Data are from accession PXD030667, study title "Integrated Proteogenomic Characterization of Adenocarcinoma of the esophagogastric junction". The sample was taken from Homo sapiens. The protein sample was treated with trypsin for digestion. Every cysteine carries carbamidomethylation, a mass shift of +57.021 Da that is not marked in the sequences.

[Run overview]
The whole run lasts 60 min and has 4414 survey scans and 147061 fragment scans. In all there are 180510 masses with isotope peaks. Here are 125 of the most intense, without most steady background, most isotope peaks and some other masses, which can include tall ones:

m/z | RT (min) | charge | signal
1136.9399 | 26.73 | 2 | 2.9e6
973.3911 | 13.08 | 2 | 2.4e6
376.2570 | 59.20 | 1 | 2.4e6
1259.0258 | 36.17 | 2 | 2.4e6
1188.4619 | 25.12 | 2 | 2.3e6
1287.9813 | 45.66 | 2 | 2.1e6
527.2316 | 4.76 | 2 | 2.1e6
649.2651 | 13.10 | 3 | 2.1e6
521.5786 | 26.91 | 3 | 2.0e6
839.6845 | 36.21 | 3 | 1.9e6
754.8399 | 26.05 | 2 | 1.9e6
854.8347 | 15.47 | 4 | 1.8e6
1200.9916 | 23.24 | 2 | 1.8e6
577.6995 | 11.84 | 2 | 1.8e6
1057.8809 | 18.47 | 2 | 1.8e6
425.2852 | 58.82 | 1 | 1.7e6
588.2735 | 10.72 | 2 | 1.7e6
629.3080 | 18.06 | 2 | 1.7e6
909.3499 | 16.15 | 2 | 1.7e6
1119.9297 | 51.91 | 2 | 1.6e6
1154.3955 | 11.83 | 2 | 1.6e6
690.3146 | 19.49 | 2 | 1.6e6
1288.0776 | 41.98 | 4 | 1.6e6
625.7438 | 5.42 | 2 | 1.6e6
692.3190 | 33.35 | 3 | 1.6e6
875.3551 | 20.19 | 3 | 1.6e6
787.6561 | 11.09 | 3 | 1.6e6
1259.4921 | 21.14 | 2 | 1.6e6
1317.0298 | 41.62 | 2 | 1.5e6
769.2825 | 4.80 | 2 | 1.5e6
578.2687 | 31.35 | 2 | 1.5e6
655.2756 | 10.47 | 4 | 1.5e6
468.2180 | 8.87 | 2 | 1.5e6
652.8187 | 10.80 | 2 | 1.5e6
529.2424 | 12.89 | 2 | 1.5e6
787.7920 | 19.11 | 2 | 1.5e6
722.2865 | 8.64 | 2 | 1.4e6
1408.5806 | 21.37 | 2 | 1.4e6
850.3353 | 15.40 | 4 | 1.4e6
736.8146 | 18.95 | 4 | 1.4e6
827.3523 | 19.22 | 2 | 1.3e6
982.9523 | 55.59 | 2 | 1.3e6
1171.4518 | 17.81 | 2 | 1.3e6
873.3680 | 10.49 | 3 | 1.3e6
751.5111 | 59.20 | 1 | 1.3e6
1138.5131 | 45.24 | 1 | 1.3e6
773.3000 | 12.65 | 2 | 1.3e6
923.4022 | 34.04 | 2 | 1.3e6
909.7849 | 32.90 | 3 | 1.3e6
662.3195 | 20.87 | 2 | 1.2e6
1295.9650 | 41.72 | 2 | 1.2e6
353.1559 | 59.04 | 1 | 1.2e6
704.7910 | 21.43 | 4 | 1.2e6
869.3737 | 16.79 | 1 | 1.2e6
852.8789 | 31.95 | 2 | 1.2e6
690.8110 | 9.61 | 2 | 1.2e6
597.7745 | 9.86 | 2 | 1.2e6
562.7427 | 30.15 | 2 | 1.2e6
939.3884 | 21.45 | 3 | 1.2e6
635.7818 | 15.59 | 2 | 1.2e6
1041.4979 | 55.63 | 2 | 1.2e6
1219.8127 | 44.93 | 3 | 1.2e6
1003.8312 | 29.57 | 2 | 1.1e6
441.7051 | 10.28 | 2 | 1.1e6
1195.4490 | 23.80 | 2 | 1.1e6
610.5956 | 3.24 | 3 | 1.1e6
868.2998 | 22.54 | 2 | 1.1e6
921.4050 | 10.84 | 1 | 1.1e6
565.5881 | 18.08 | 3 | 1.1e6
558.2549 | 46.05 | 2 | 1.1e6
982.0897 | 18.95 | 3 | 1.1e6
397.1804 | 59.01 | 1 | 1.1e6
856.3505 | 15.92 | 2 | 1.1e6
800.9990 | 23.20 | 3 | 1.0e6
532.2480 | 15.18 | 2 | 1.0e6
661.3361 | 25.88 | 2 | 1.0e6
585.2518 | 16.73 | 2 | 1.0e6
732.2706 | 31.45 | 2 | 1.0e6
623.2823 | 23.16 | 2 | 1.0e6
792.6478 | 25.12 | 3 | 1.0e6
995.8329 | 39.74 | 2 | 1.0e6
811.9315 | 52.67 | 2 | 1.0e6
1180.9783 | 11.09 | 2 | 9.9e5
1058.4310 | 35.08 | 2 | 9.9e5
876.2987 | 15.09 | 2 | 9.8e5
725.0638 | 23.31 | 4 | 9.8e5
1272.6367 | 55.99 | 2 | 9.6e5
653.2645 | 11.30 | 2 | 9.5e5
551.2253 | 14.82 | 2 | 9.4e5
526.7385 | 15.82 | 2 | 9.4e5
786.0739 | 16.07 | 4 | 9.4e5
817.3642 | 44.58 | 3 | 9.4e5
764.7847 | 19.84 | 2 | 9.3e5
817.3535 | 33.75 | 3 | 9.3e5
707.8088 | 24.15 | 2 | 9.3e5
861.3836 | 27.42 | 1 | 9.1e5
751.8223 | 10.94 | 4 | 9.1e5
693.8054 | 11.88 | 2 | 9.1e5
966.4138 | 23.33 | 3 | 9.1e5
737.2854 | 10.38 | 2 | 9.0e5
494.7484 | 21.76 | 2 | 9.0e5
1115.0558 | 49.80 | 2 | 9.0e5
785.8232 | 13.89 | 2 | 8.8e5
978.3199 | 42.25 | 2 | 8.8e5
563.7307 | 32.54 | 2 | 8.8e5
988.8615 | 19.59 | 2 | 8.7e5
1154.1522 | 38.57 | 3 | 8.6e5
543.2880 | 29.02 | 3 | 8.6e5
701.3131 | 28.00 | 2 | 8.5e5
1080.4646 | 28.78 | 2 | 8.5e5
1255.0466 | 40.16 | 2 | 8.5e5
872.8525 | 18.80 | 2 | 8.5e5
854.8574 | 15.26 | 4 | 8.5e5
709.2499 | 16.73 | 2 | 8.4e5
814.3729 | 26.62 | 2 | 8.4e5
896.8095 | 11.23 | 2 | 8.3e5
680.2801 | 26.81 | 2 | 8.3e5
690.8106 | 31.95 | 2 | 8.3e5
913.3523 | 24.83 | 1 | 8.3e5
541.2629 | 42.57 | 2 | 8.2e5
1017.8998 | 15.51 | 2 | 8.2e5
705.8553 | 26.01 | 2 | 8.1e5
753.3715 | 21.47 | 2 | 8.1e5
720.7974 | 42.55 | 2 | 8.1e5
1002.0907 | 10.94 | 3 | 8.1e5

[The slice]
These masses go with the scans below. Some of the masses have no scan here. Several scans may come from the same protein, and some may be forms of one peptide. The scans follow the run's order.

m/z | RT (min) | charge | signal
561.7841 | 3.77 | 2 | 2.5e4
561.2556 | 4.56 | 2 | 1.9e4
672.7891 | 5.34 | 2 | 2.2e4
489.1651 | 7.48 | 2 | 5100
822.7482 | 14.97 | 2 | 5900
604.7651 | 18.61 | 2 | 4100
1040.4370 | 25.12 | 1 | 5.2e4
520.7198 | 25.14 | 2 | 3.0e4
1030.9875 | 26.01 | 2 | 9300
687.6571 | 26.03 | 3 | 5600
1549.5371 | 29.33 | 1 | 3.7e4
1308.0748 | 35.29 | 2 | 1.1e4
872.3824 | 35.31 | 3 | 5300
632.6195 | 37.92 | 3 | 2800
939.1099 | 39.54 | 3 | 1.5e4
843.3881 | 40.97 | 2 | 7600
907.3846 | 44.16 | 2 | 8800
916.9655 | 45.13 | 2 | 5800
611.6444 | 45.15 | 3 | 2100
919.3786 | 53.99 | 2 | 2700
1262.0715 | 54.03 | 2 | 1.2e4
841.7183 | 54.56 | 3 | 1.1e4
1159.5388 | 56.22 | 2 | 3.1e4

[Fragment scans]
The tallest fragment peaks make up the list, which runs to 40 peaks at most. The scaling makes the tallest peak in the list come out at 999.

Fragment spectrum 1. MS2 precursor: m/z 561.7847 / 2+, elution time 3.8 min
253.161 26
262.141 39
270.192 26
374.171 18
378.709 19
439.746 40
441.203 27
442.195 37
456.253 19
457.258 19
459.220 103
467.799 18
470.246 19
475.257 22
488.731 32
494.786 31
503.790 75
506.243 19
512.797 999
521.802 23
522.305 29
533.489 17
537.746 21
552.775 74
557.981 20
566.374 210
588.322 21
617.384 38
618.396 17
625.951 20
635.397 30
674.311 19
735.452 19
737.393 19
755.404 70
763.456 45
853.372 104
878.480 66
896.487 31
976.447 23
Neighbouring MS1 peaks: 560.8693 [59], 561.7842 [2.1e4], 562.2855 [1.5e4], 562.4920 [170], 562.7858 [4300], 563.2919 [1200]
Ranked matches: {"LRPAKS(ph)QDK": "99%"}
Assigned peaks:
- 262.141: y2
- 853.372: y7
- 270.192: b2
- 566.374: b5
- 976.447: b8
- 488.731: b8 2+
- 459.220: y4-H3PO4
- 755.404: y7-H3PO4
- 456.253: y8-H3PO4 2+
- 253.161: b2-NH3
- 635.397: b6-H3PO4
- 763.456: b7-H3PO4
- 878.480: b8-H3PO4
- 439.746: b8-H3PO4 2+
- 512.797: prec-H3PO4 2+
- 552.775: prec-H2O 2+

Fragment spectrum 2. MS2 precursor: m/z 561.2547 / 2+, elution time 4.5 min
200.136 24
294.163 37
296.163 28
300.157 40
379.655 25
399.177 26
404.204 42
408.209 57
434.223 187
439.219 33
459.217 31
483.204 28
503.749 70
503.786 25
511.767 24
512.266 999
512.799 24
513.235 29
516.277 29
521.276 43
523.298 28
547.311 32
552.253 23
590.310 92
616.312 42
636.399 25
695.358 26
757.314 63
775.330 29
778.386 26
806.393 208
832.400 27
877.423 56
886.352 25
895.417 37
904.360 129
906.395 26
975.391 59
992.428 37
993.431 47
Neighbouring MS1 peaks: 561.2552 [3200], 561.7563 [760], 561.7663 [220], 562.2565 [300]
Ranked matches: {"RHNS(ph)ISEAK": "99%"}
Assigned peaks:
- 434.223: y4
- 547.311: y5
- 483.204: y8 2+
- 294.163: b2
- 408.209: b3
- 775.330: b6
- 904.360: b7
- 975.391: b8
- 200.136: y2-H2O
- 590.310: b5-H3PO4
- 757.314: b6-H2O
- 379.655: b6-NH3 2+
- 806.393: b7-H3PO4
- 886.352: b7-H2O
- 877.423: b8-H3PO4
- 439.219: b8-H3PO4 2+
- 512.266: prec-H3PO4 2+
- 552.253: prec-H2O 2+

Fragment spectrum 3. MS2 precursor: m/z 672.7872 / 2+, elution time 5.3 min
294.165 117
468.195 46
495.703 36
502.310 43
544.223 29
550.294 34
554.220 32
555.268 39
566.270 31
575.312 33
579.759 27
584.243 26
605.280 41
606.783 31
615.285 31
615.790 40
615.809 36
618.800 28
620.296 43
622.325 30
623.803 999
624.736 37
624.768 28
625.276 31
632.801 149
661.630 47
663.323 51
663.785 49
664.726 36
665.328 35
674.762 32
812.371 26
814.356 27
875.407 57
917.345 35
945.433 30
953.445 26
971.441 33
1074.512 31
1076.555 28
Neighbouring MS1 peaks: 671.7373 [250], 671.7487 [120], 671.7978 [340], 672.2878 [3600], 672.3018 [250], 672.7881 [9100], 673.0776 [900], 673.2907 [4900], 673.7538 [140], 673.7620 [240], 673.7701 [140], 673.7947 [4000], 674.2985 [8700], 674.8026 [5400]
Ranked matches: {"HRPSAGGPDS(ph)AGR": "55%"}
Assigned peaks:
- 294.165: b2
- 663.323: b7
- 875.407: b9
- 953.445: y11-H3PO4
- 555.268: y12-H3PO4 2+
- 623.803: prec-H3PO4 2+
- 663.785: prec-H2O 2+

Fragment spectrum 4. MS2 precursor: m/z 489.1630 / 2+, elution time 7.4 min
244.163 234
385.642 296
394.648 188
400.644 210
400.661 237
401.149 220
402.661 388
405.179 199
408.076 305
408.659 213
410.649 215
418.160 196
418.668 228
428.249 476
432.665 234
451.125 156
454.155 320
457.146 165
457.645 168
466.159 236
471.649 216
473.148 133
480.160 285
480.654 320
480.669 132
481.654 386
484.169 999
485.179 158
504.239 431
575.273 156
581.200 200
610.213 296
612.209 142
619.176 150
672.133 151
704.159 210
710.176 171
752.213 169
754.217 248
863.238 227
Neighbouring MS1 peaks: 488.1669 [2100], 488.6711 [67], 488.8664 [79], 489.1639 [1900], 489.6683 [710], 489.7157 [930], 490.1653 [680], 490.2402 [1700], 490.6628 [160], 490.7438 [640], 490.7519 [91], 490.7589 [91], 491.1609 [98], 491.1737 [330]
Ranked matches: none found

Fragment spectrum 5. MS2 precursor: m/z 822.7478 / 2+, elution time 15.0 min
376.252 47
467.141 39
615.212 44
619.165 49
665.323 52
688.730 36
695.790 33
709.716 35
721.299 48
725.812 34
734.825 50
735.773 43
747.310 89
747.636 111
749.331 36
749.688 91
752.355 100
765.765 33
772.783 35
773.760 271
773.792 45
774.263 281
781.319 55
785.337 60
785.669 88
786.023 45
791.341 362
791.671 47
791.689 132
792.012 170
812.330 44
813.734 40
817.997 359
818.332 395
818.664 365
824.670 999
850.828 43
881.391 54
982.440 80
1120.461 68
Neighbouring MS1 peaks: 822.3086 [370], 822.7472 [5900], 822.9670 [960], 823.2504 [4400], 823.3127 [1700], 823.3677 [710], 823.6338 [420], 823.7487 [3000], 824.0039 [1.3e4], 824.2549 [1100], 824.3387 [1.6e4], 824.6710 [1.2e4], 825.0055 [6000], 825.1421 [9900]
Ranked matches: unassigned

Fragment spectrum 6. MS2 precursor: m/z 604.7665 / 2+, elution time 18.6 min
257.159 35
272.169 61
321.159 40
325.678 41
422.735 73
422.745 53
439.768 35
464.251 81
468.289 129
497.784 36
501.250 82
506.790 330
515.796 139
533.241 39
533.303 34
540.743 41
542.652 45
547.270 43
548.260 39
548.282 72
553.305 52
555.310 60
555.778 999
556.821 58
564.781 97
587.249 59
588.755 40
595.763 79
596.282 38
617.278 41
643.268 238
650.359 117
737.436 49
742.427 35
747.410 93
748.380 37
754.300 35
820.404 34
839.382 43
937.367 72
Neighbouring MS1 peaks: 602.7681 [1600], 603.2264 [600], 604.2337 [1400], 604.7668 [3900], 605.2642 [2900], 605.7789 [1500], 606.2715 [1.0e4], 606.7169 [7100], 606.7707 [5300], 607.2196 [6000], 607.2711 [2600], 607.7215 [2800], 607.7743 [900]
Ranked matches: {"HRS(ph)LS(ph)PVPR": "90%"}
Assigned peaks:
- 272.169: y2
- 468.289: y4
- 748.380: y6
- 937.367: b7
- 617.278: y5-H2O
- 643.268: b5-H3PO4
- 839.382: b7-H3PO4
- 555.778: prec-H3PO4 2+
- 595.763: prec-H2O 2+

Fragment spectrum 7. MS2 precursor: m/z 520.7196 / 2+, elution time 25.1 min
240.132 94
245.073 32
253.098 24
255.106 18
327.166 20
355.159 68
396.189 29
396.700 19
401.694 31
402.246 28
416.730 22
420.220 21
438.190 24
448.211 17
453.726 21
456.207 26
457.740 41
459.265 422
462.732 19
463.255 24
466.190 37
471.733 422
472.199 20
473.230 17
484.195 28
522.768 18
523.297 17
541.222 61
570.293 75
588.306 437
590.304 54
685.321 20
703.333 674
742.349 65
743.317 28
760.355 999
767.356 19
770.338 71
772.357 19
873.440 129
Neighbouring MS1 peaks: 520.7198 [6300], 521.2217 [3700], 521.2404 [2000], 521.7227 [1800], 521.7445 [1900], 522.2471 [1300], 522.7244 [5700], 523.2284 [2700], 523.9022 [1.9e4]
Ranked matches: {"S(ph)LGDEGLNR": "99%"}
Assigned peaks:
- 402.246: y3
- 459.265: y4
- 588.306: y5
- 703.333: y6
- 760.355: y7
- 873.440: y8
- 570.293: y5-H2O
- 685.321: y6-H2O
- 742.349: y7-H2O
- 240.132: b3-H3PO4
- 355.159: b4-H3PO4
- 541.222: b6-H3PO4
- 471.733: prec-H3PO4 2+
- 245.073: int(DE)

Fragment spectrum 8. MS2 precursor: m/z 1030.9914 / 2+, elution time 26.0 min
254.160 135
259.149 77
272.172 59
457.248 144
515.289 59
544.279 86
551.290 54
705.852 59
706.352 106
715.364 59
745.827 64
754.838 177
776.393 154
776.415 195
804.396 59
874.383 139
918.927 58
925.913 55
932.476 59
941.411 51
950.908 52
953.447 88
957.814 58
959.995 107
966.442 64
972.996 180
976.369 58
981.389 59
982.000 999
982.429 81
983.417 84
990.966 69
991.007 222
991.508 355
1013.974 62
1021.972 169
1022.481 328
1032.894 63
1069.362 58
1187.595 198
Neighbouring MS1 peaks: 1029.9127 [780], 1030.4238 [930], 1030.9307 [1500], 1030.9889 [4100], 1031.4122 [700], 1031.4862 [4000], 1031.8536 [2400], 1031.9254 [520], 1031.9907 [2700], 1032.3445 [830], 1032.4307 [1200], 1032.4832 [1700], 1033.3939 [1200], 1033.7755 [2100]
Ranked matches: {"RPPGPTTS(ph)PASTSLSSPGQR": "75%", "RPPGPT(ph)TSPASTSLSSPGQR": "5%"}
These differ only in where the modification sits.
Assigned peaks for the leading candidate:
- 457.248: y4
- 544.279: y5
- 932.476: y9
- 1187.595: y12
- 254.160: b2
- 874.383: b8
- 776.393: b8-H3PO4
- 982.000: prec-H3PO4 2+
- 1021.972: prec-H2O 2+
- 1022.481: prec-NH3 2+

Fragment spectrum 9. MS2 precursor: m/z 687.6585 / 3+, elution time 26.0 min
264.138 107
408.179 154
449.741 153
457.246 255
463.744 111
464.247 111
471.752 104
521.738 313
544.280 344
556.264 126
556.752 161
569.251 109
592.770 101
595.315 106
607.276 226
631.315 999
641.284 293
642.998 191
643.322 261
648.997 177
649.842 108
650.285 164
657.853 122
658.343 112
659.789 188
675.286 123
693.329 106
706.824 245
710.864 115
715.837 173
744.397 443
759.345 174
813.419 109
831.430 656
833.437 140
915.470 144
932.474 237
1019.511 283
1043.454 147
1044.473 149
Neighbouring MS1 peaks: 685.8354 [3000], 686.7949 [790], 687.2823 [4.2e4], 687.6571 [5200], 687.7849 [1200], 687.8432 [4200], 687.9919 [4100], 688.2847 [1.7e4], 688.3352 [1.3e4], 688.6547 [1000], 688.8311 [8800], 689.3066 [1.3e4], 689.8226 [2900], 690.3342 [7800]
Ranked matches: {"RPPGPTTS(ph)PASTSLSSPGQR": "75%", "RPPGPTT(ph)SPASTSLSSPGQR": "10%"}
These differ only in where the modification sits.
Assigned peaks for the leading candidate:
- 457.246: y4
- 544.280: y5
- 631.315: y6
- 744.397: y7
- 831.430: y8
- 932.474: y9
- 1019.511: y10
- 521.738: b10 2+
- 715.837: b14 2+
- 759.345: b15 2+
- 813.419: y8-H2O
- 607.276: b12-NH3 2+
- 650.285: b13-H2O 2+
- 706.824: b14-H2O 2+

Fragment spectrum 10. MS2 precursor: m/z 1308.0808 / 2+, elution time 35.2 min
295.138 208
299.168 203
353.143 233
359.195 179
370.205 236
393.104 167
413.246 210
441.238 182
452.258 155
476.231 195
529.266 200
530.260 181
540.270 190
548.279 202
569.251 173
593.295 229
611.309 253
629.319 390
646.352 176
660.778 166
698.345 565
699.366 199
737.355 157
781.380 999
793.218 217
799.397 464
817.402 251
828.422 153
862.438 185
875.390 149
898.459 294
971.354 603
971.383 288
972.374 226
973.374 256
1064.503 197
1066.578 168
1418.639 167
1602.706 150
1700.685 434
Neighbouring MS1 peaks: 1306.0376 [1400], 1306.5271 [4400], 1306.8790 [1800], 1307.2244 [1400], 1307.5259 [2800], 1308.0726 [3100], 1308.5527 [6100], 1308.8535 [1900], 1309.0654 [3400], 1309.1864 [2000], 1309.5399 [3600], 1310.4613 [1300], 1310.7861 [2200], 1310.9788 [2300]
Ranked matches: {"AQAVASTSTVPSPSQTMPSCTS(ph)PSR": "75%", "AQAVASTSTVPSPSQTMPSCT(ph)SPSR": "5%"}
These differ only in where the modification sits.
Assigned peaks for the leading candidate:
- 359.195: y3
- 971.354: y8
- 370.205: b4
- 441.238: b5
- 629.319: b7
- 817.402: b9
- 529.266: y5-H3PO4
- 660.778: y12-H3PO4 2+
- 611.309: b7-H2O
- 698.345: b8-H2O
- 799.397: b9-H2O
- 898.459: b10-H2O
- 413.246: a5
- 299.168: int(QAV)

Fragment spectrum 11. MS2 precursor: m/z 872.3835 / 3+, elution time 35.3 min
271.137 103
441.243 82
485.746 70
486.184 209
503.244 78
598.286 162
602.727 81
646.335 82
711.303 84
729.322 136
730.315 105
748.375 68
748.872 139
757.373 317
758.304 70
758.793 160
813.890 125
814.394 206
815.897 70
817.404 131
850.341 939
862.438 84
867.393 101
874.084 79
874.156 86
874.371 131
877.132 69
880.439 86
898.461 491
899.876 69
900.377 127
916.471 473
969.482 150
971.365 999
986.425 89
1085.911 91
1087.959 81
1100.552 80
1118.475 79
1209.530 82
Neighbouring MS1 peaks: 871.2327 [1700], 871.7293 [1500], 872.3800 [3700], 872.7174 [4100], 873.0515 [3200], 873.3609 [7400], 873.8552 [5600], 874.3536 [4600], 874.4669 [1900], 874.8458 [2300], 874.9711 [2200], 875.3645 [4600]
Ranked matches: {"AQAVASTSTVPSPSQTMPSCTS(ph)PSR": "65%", "AQAVASTSTVPSPSQTMPSCTSPS(ph)R": "10%", "AQAVASTSTVPSPSQTMPSCT(ph)SPSR": "5%"}
These differ only in where the modification sits.
Assigned peaks for the leading candidate:
- 971.365: y8
- 486.184: y8 2+
- 758.304: y13 2+
- 850.341: y15 2+
- 899.876: y16 2+
- 1087.959: y20 2+
- 271.137: b3
- 441.243: b5
- 817.404: b9
- 916.471: b10
- 1100.552: b12
- 898.461: b10-H2O
- 900.377: y16 2+ isotope

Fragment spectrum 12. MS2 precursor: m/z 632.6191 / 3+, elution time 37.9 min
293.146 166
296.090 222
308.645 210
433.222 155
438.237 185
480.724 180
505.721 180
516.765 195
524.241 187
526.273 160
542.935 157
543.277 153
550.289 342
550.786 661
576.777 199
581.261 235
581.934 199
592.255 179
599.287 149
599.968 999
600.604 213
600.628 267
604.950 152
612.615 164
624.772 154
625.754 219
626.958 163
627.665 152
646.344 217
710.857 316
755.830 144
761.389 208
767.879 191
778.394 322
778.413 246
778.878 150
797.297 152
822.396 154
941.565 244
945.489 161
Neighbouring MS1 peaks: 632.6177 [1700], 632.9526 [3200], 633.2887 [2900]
Ranked matches: {"PGPGS(ph)PSHPGALDLDGVSR": "35%"}
Assigned peaks:
- 646.344: y6
- 761.389: y7
- 945.489: y9
- 550.289: y11 2+
- 710.857: y14 2+
- 581.261: y17 3+
- 797.297: b8
- 625.754: b13 2+
- 822.396: y17-H3PO4 2+
- 576.777: b13-H3PO4 2+
- 599.968: prec-H3PO4 3+
- 626.958: prec-NH3 3+

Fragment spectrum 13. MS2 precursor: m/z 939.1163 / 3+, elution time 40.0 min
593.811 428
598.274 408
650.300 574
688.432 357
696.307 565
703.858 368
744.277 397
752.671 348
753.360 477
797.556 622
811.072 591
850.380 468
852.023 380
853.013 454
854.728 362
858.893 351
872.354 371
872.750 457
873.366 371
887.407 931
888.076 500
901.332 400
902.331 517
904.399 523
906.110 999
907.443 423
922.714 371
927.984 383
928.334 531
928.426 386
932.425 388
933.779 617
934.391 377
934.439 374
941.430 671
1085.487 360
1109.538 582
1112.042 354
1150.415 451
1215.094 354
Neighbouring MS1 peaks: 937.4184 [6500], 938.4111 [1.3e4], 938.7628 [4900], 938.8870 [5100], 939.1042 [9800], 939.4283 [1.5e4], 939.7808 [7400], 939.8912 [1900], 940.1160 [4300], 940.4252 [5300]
Ranked matches: {"NSGEPLPPKPGPGSPSHPGALDLDGVS(ph)R": "25%", "NSGEPLPPKPGPGS(ph)PSHPGALDLDGVSR": "15%", "NSGEPLPPKPGPGSPS(ph)HPGALDLDGVSR": "15%"}
These differ only in where the modification sits.
Assigned peaks for the leading candidate:
- 1109.538: y22 2+
- 598.274: b6
- 650.300: y12-NH3 2+

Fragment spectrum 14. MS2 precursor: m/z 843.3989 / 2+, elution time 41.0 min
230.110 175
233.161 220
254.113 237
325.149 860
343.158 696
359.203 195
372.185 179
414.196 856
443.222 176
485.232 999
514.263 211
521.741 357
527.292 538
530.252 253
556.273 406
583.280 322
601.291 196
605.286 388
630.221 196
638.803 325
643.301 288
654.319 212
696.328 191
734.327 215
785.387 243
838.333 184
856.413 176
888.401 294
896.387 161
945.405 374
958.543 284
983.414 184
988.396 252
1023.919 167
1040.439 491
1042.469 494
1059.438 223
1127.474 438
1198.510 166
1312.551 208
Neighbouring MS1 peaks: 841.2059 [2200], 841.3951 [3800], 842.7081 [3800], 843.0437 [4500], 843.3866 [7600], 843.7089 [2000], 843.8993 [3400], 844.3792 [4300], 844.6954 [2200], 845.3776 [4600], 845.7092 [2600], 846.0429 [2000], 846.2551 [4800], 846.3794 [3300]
Ranked matches: {"LKM(ox)QNGSKGS(ph)GLQNK": "35%", "LKM(ox)QNGS(ph)KGSGLQNK": "20%"}
These differ only in where the modification sits.
Assigned peaks for the leading candidate:
- 1127.474: b10
- 372.185: y3-NH3

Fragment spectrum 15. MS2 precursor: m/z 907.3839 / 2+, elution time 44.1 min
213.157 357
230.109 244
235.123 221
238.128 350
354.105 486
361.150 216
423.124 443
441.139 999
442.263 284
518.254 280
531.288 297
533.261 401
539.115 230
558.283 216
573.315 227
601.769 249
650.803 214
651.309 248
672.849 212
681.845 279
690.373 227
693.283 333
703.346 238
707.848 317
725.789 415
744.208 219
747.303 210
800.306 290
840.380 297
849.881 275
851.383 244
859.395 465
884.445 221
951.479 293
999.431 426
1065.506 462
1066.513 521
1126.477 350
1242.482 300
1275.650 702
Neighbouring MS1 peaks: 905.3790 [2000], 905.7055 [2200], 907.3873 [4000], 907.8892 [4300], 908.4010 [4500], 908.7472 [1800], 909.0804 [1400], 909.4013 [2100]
Ranked matches: {"VLTQMGSPHNPISS(ph)VS(ph)": "60%", "VLTQMGSPHNPIS(ph)S(ph)VS": "35%"}
These differ only in where the modification sits.
Assigned peaks for the leading candidate:
- 539.115: y4
- 213.157: b2
- 442.263: b4
- 573.315: b5
- 951.479: b9
- 1065.506: b10
- 533.261: b10 2+
- 1275.650: b12
- 681.845: b13 2+
- 354.105: y3-H3PO4
- 441.139: y4-H3PO4
- 999.431: y9-H3PO4
- 672.849: b13-H2O 2+
- 1066.513: b10 isotope

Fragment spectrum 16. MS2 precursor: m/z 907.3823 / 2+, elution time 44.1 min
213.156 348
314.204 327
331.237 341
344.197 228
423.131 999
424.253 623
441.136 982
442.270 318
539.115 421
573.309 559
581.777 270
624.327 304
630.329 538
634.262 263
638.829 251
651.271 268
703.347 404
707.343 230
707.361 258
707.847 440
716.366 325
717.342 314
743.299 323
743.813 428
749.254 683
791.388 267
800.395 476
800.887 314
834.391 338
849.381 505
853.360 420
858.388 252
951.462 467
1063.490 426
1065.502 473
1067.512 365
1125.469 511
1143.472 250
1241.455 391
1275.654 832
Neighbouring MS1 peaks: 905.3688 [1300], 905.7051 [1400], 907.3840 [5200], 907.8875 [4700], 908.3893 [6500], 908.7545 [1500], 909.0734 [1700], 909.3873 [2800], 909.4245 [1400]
Ranked matches: {"VLTQMGSPHNPIS(ph)S(ph)VS": "50%", "VLTQMGSPHNPISS(ph)VS(ph)": "40%", "VLTQMGSPHNPIS(ph)SVS(ph)": "5%"}
These differ only in where the modification sits.
Assigned peaks for the leading candidate:
- 539.115: y4
- 749.254: y6
- 1241.455: y11
- 213.156: b2
- 314.204: b3
- 442.270: b4
- 573.309: b5
- 630.329: b6
- 951.462: b9
- 1065.502: b10
- 581.777: b11 2+
- 1275.654: b12
- 441.136: y4-H3PO4
- 651.271: y6-H3PO4
- 1143.472: y11-H3PO4
- 424.253: b4-H2O
- 858.388: prec-H3PO4 2+

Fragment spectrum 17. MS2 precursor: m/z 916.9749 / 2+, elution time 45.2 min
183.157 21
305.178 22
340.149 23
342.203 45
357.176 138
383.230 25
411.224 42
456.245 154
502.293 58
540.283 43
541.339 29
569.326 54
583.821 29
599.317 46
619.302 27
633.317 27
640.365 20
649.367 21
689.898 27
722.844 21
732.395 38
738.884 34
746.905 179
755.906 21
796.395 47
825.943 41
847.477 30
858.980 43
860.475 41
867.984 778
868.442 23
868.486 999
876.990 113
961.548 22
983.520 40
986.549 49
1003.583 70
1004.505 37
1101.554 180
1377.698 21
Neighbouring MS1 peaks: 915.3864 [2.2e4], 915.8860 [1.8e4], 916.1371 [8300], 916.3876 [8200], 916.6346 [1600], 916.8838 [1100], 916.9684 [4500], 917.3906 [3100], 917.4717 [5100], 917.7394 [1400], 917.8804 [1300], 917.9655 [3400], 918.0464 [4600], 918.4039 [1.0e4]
Ranked matches: {"LNEVLYPPLRPS(ph)QAR": "90%"}
Assigned peaks:
- 1004.505: y8
- 1101.554: y9
- 1377.698: y11
- 738.884: y12 2+
- 357.176: b3
- 456.245: b4
- 569.326: b5
- 732.395: b6
- 540.283: y5-H3PO4
- 1003.583: y9-H3PO4
- 502.293: y9-H3PO4 2+
- 583.821: y10-H3PO4 2+
- 640.365: y11-H3PO4 2+
- 689.898: y12-H3PO4 2+
- 340.149: b3-NH3
- 867.984: prec-H3PO4 2+
- 342.203: int(EVL)
- 868.486: prec-H3PO4 2+ isotope

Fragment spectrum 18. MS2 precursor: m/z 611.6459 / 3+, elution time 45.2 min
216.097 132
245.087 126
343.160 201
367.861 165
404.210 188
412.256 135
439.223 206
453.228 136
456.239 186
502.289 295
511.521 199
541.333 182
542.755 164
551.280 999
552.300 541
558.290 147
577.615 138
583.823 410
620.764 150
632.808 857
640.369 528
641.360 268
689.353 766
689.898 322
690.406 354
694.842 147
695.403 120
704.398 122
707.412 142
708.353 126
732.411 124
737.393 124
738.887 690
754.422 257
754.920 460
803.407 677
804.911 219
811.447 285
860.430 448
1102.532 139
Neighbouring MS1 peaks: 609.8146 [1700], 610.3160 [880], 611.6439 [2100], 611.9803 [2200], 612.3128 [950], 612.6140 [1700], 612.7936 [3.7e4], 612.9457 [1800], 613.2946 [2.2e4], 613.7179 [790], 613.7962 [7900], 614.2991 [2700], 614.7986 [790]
Ranked matches: {"LNEVLYPPLRPS(ph)QAR": "90%"}
Assigned peaks:
- 551.280: y9 2+
- 632.808: y10 2+
- 689.353: y11 2+
- 738.887: y12 2+
- 803.407: y13 2+
- 860.430: y14 2+
- 456.239: b4
- 502.289: y9-H3PO4 2+
- 583.823: y10-H3PO4 2+
- 640.369: y11-H3PO4 2+
- 689.898: y12-H3PO4 2+
- 754.422: y13-H3PO4 2+
- 552.300: b5-NH3
- 343.160: int(NEV)
- 690.406: y12-H3PO4 2+ isotope
- 754.920: y13-H3PO4 2+ isotope

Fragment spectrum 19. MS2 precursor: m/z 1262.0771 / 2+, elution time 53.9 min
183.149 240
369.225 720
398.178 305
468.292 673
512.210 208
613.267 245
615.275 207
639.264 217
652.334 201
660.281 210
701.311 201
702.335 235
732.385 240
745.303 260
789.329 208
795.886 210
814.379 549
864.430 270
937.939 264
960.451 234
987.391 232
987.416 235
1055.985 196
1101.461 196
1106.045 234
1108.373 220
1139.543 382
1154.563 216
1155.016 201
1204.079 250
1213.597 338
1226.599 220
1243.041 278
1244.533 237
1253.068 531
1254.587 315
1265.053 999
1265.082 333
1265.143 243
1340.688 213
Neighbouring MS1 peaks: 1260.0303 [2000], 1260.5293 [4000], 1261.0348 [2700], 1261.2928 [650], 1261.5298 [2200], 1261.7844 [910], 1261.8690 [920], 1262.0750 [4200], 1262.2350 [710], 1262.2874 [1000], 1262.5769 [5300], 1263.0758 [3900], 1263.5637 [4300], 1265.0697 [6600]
Ranked matches: {"ESPFSTSAS(ph)PLLSGSQHFDVPPR": "20%", "ESPFSTS(ph)ASPLLSGSQHFDVPPR": "15%", "ES(ph)PFSTSASPLLSGSQHFDVPPR": "10%", "ESPFSTSASPLLS(ph)GSQHFDVPPR": "5%"}
These differ only in where the modification sits.
Assigned peaks for the leading candidate:
- 369.225: y3
- 468.292: y4
- 1139.543: y10
- 1226.599: y11
- 937.939: y17 2+
- 789.329: b8-H2O
- 1253.068: prec-H2O 2+

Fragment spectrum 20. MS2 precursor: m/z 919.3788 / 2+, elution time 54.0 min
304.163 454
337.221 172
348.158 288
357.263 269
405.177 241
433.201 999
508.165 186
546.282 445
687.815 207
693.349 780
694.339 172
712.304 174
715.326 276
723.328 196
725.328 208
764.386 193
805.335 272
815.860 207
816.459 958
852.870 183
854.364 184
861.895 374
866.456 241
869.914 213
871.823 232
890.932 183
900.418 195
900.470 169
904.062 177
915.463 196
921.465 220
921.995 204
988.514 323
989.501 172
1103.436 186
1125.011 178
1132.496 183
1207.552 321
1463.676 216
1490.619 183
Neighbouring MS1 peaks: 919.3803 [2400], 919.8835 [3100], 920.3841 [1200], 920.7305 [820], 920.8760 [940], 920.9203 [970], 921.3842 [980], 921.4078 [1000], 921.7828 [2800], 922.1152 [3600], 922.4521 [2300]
Ranked matches: {"EFAGEDTS(ph)DLFLEER": "65%", "EFAGEDT(ph)SDLFLEER": "35%"}
These differ only in where the modification sits.
Assigned peaks for the leading candidate:
- 304.163: y2
- 433.201: y3
- 546.282: y4
- 693.349: y5
- 921.465: y7
- 1490.619: y12
- 348.158: b3
- 405.177: b4
- 1463.676: y13-H3PO4

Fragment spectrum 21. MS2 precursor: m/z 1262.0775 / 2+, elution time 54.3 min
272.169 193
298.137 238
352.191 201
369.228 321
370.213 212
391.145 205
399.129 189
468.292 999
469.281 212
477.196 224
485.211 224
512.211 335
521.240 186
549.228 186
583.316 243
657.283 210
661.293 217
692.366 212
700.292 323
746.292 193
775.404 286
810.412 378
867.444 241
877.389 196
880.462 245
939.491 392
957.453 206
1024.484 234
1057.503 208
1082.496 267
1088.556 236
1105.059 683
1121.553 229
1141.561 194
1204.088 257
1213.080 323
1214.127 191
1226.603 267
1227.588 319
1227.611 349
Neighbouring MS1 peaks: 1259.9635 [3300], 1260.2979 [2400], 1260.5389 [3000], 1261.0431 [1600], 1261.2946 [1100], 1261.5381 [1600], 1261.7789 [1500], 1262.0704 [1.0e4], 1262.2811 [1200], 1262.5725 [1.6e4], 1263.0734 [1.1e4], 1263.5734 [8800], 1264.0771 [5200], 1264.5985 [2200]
Ranked matches: {"ESPFSTSAS(ph)PLLSGSQHFDVPPR": "40%", "ESPFSTS(ph)ASPLLSGSQHFDVPPR": "15%", "ES(ph)PFSTSASPLLSGSQHFDVPPR": "15%", "ESPFS(ph)TSASPLLSGSQHFDVPPR": "10%"}
These differ only in where the modification sits.
Assigned peaks for the leading candidate:
- 272.169: y2
- 369.228: y3
- 468.292: y4
- 583.316: y5
- 867.444: y7
- 1226.603: y11
- 775.404: y14 2+
- 352.191: y3-NH3
- 1121.553: y10-H2O
- 939.491: y18-H3PO4 2+
- 1105.059: y21-H3PO4 2+
- 1213.080: prec-H3PO4 2+
- 1227.611: y11 isotope

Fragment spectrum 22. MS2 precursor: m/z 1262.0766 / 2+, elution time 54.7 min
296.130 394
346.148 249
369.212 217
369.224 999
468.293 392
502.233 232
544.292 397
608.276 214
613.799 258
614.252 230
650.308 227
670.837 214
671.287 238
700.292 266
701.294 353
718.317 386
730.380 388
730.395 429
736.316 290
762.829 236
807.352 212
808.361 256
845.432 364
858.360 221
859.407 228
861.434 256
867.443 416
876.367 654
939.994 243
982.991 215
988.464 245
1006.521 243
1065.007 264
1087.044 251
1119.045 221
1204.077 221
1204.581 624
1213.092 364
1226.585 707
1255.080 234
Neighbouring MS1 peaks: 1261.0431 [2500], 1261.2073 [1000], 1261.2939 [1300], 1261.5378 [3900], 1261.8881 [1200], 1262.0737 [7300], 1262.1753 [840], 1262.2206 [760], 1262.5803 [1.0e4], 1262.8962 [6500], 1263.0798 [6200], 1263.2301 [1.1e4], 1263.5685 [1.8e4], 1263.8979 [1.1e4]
Ranked matches: {"ESPFSTSAS(ph)PLLSGSQHFDVPPR": "90%"}
Assigned peaks:
- 369.224: y3
- 468.293: y4
- 730.395: y6
- 867.443: y7
- 1226.585: y11
- 613.799: y11 2+
- 988.464: y18 2+
- 736.316: b7
- 807.352: b8
- 845.432: y16-H3PO4 2+
- 982.991: y19-H3PO4 2+
- 876.367: b9-H3PO4
- 1213.092: prec-H3PO4 2+

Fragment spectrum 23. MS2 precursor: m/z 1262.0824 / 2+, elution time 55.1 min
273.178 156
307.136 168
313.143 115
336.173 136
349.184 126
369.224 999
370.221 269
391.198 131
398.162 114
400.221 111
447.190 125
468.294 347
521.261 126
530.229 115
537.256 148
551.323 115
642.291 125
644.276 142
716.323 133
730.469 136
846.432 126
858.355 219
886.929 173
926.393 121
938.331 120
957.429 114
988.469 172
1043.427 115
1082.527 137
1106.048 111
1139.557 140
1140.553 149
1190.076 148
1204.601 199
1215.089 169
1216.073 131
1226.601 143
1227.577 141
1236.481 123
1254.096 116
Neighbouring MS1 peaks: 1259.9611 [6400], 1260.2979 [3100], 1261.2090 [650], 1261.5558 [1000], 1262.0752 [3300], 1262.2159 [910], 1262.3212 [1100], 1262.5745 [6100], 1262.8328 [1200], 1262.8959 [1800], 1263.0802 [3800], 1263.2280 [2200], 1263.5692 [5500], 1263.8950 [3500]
Ranked matches: {"ESPFSTSAS(ph)PLLSGSQHFDVPPR": "30%", "ES(ph)PFSTSASPLLSGSQHFDVPPR": "20%", "ESPFSTS(ph)ASPLLSGSQHFDVPPR": "20%", "ESPFS(ph)TSASPLLSGSQHFDVPPR": "10%"}
These differ only in where the modification sits.
Assigned peaks for the leading candidate:
- 369.224: y3
- 468.294: y4
- 1082.527: y9
- 1139.557: y10
- 1226.601: y11
- 988.469: y18 2+
- 530.229: b5-H2O
- 1140.553: y10 isotope

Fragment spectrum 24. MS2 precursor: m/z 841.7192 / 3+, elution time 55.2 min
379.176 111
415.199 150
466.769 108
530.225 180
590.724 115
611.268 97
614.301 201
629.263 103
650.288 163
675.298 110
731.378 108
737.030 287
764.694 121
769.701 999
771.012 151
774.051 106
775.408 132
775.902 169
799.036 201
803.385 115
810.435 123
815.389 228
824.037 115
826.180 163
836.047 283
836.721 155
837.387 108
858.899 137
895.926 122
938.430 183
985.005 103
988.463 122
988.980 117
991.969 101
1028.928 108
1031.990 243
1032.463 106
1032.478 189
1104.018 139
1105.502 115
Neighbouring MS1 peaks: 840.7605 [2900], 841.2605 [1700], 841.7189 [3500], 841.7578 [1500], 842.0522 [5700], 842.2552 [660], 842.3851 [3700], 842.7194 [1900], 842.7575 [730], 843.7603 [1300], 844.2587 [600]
Ranked matches: {"ESPFSTSASPLLSGS(ph)QHFDVPPR": "25%", "ESPFSTSAS(ph)PLLSGSQHFDVPPR": "15%", "ESPFSTSASPLLS(ph)GSQHFDVPPR": "15%"}
These differ only in where the modification sits.
Assigned peaks for the leading candidate:
- 815.389: y14 2+
- 858.899: y15 2+
- 988.463: y18 2+
- 1031.990: y19 2+
- 1105.502: y20 2+
- 530.225: b5-H2O
- 836.047: prec-NH3 3+

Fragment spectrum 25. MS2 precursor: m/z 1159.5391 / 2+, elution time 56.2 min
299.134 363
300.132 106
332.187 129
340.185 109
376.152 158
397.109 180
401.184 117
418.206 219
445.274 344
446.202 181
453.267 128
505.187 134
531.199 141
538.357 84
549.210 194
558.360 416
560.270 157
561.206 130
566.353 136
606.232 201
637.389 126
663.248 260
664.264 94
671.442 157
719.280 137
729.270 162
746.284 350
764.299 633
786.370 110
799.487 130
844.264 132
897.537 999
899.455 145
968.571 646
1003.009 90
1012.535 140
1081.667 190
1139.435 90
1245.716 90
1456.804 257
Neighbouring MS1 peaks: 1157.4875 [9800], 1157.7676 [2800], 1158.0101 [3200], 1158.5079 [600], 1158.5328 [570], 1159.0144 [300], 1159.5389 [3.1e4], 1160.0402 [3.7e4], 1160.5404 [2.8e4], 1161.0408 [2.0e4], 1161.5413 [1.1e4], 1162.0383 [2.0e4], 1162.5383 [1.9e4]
Ranked matches: {"TNT(ph)FCGTPDYIAPEILLGQK": "50%", "T(ph)NTFCGTPDYIAPEILLGQK": "45%"}
These differ only in where the modification sits.
Assigned peaks for the leading candidate:
- 332.187: y3
- 445.274: y4
- 558.360: y5
- 671.442: y6
- 897.537: y8
- 968.571: y9
- 1081.667: y10
- 1456.804: y13
- 397.109: b3
- 1003.009: y18-H3PO4 2+
- 299.134: b3-H3PO4
- 446.202: b4-H3PO4
- 606.232: b5-H3PO4
- 663.248: b6-H3PO4
- 764.299: b7-H3PO4
- 844.264: b7-H2O
- 1139.435: b10-H3PO4
- 340.185: int(PEI)
- 453.267: int(PEIL)
- 560.270: int(PDYIA)
- 566.353: int(PEILL)

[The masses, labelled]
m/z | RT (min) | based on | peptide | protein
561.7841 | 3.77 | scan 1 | LRPAKS(ph)QDK | SH3PXD2B
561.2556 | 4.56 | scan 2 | RHNS(ph)ISEAK | PLCB3
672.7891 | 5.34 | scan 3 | HRPSAGGPDS(ph)AGR (uncertain) | PLCB3, if the peptide is right
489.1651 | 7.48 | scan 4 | unassigned | -
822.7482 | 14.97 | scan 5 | unassigned | -
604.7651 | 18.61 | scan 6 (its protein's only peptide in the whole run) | HRS(ph)LS(ph)PVPR | BCLAF3 (rests on one peptide)
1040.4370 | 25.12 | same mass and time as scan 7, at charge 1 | S(ph)LGDEGLNR | PLCB3
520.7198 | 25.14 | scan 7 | S(ph)LGDEGLNR | PLCB3
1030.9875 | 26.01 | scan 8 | RPPGPTTS(ph)PASTSLSSPGQR (site uncertain) | PLCB3
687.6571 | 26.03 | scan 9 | RPPGPTTS(ph)PASTSLSSPGQR (site uncertain) | PLCB3
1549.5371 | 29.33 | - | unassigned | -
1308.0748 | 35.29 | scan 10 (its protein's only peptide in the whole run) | AQAVASTSTVPSPSQTMPSCTS(ph)PSR (site uncertain) | ZFAND2B (rests on one peptide)
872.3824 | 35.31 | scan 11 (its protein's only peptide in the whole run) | AQAVASTSTVPSPSQTMPSCTS(ph)PSR (site uncertain) | ZFAND2B (rests on one peptide)
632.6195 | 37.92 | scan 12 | PGPGS(ph)PSHPGALDLDGVSR (only a guess) | SH3PXD2B, if the peptide is right
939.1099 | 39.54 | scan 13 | NSGEPLPPKPGPGSPSHPGALDLDGVS(ph)R (only a guess) | SH3PXD2B, if the peptide is right
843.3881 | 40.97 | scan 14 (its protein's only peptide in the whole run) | LKM(ox)QNGSKGS(ph)GLQNK (only a guess) | ZNF385B, if the peptide is right (rests on one peptide)
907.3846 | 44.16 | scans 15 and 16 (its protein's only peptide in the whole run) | VLTQMGSPHNPISS(ph)VS(ph) (site uncertain) | SMAD1 (or a close relative) (rests on one peptide)
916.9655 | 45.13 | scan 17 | LNEVLYPPLRPS(ph)QAR | PLCB3
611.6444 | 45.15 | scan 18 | LNEVLYPPLRPS(ph)QAR | PLCB3
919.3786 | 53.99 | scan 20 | EFAGEDTS(ph)DLFLEER (site uncertain) | XPO1
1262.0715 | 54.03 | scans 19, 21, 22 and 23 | ESPFSTSAS(ph)PLLSGSQHFDVPPR | XPO1
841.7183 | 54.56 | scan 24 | ESPFSTSASPLLSGS(ph)QHFDVPPR (only a guess) | XPO1, if the peptide is right
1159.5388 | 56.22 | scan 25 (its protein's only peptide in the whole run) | TNT(ph)FCGTPDYIAPEILLGQK (site uncertain) | PRKCQ (rests on one peptide)

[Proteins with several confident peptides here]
- Scans 2, 7, 8, 9, 17 and 18: 4 peptides of 1-phosphatidylinositol 4,5-bisphosphate phosphodiesterase beta-3 (PLCB3, Q01970). These scans cover residues 259-273, 537-545, 919-938 and 1102-1110 of its 1234 residues. Scan 3 may belong here too.
- Scans 20 and 22: 2 peptides of Exportin-1 (XPO1, O14980). These scans cover residues 383-405 and 1024-1038 of its 1071 residues. Scans 19, 21, 23 and 24 may belong here too.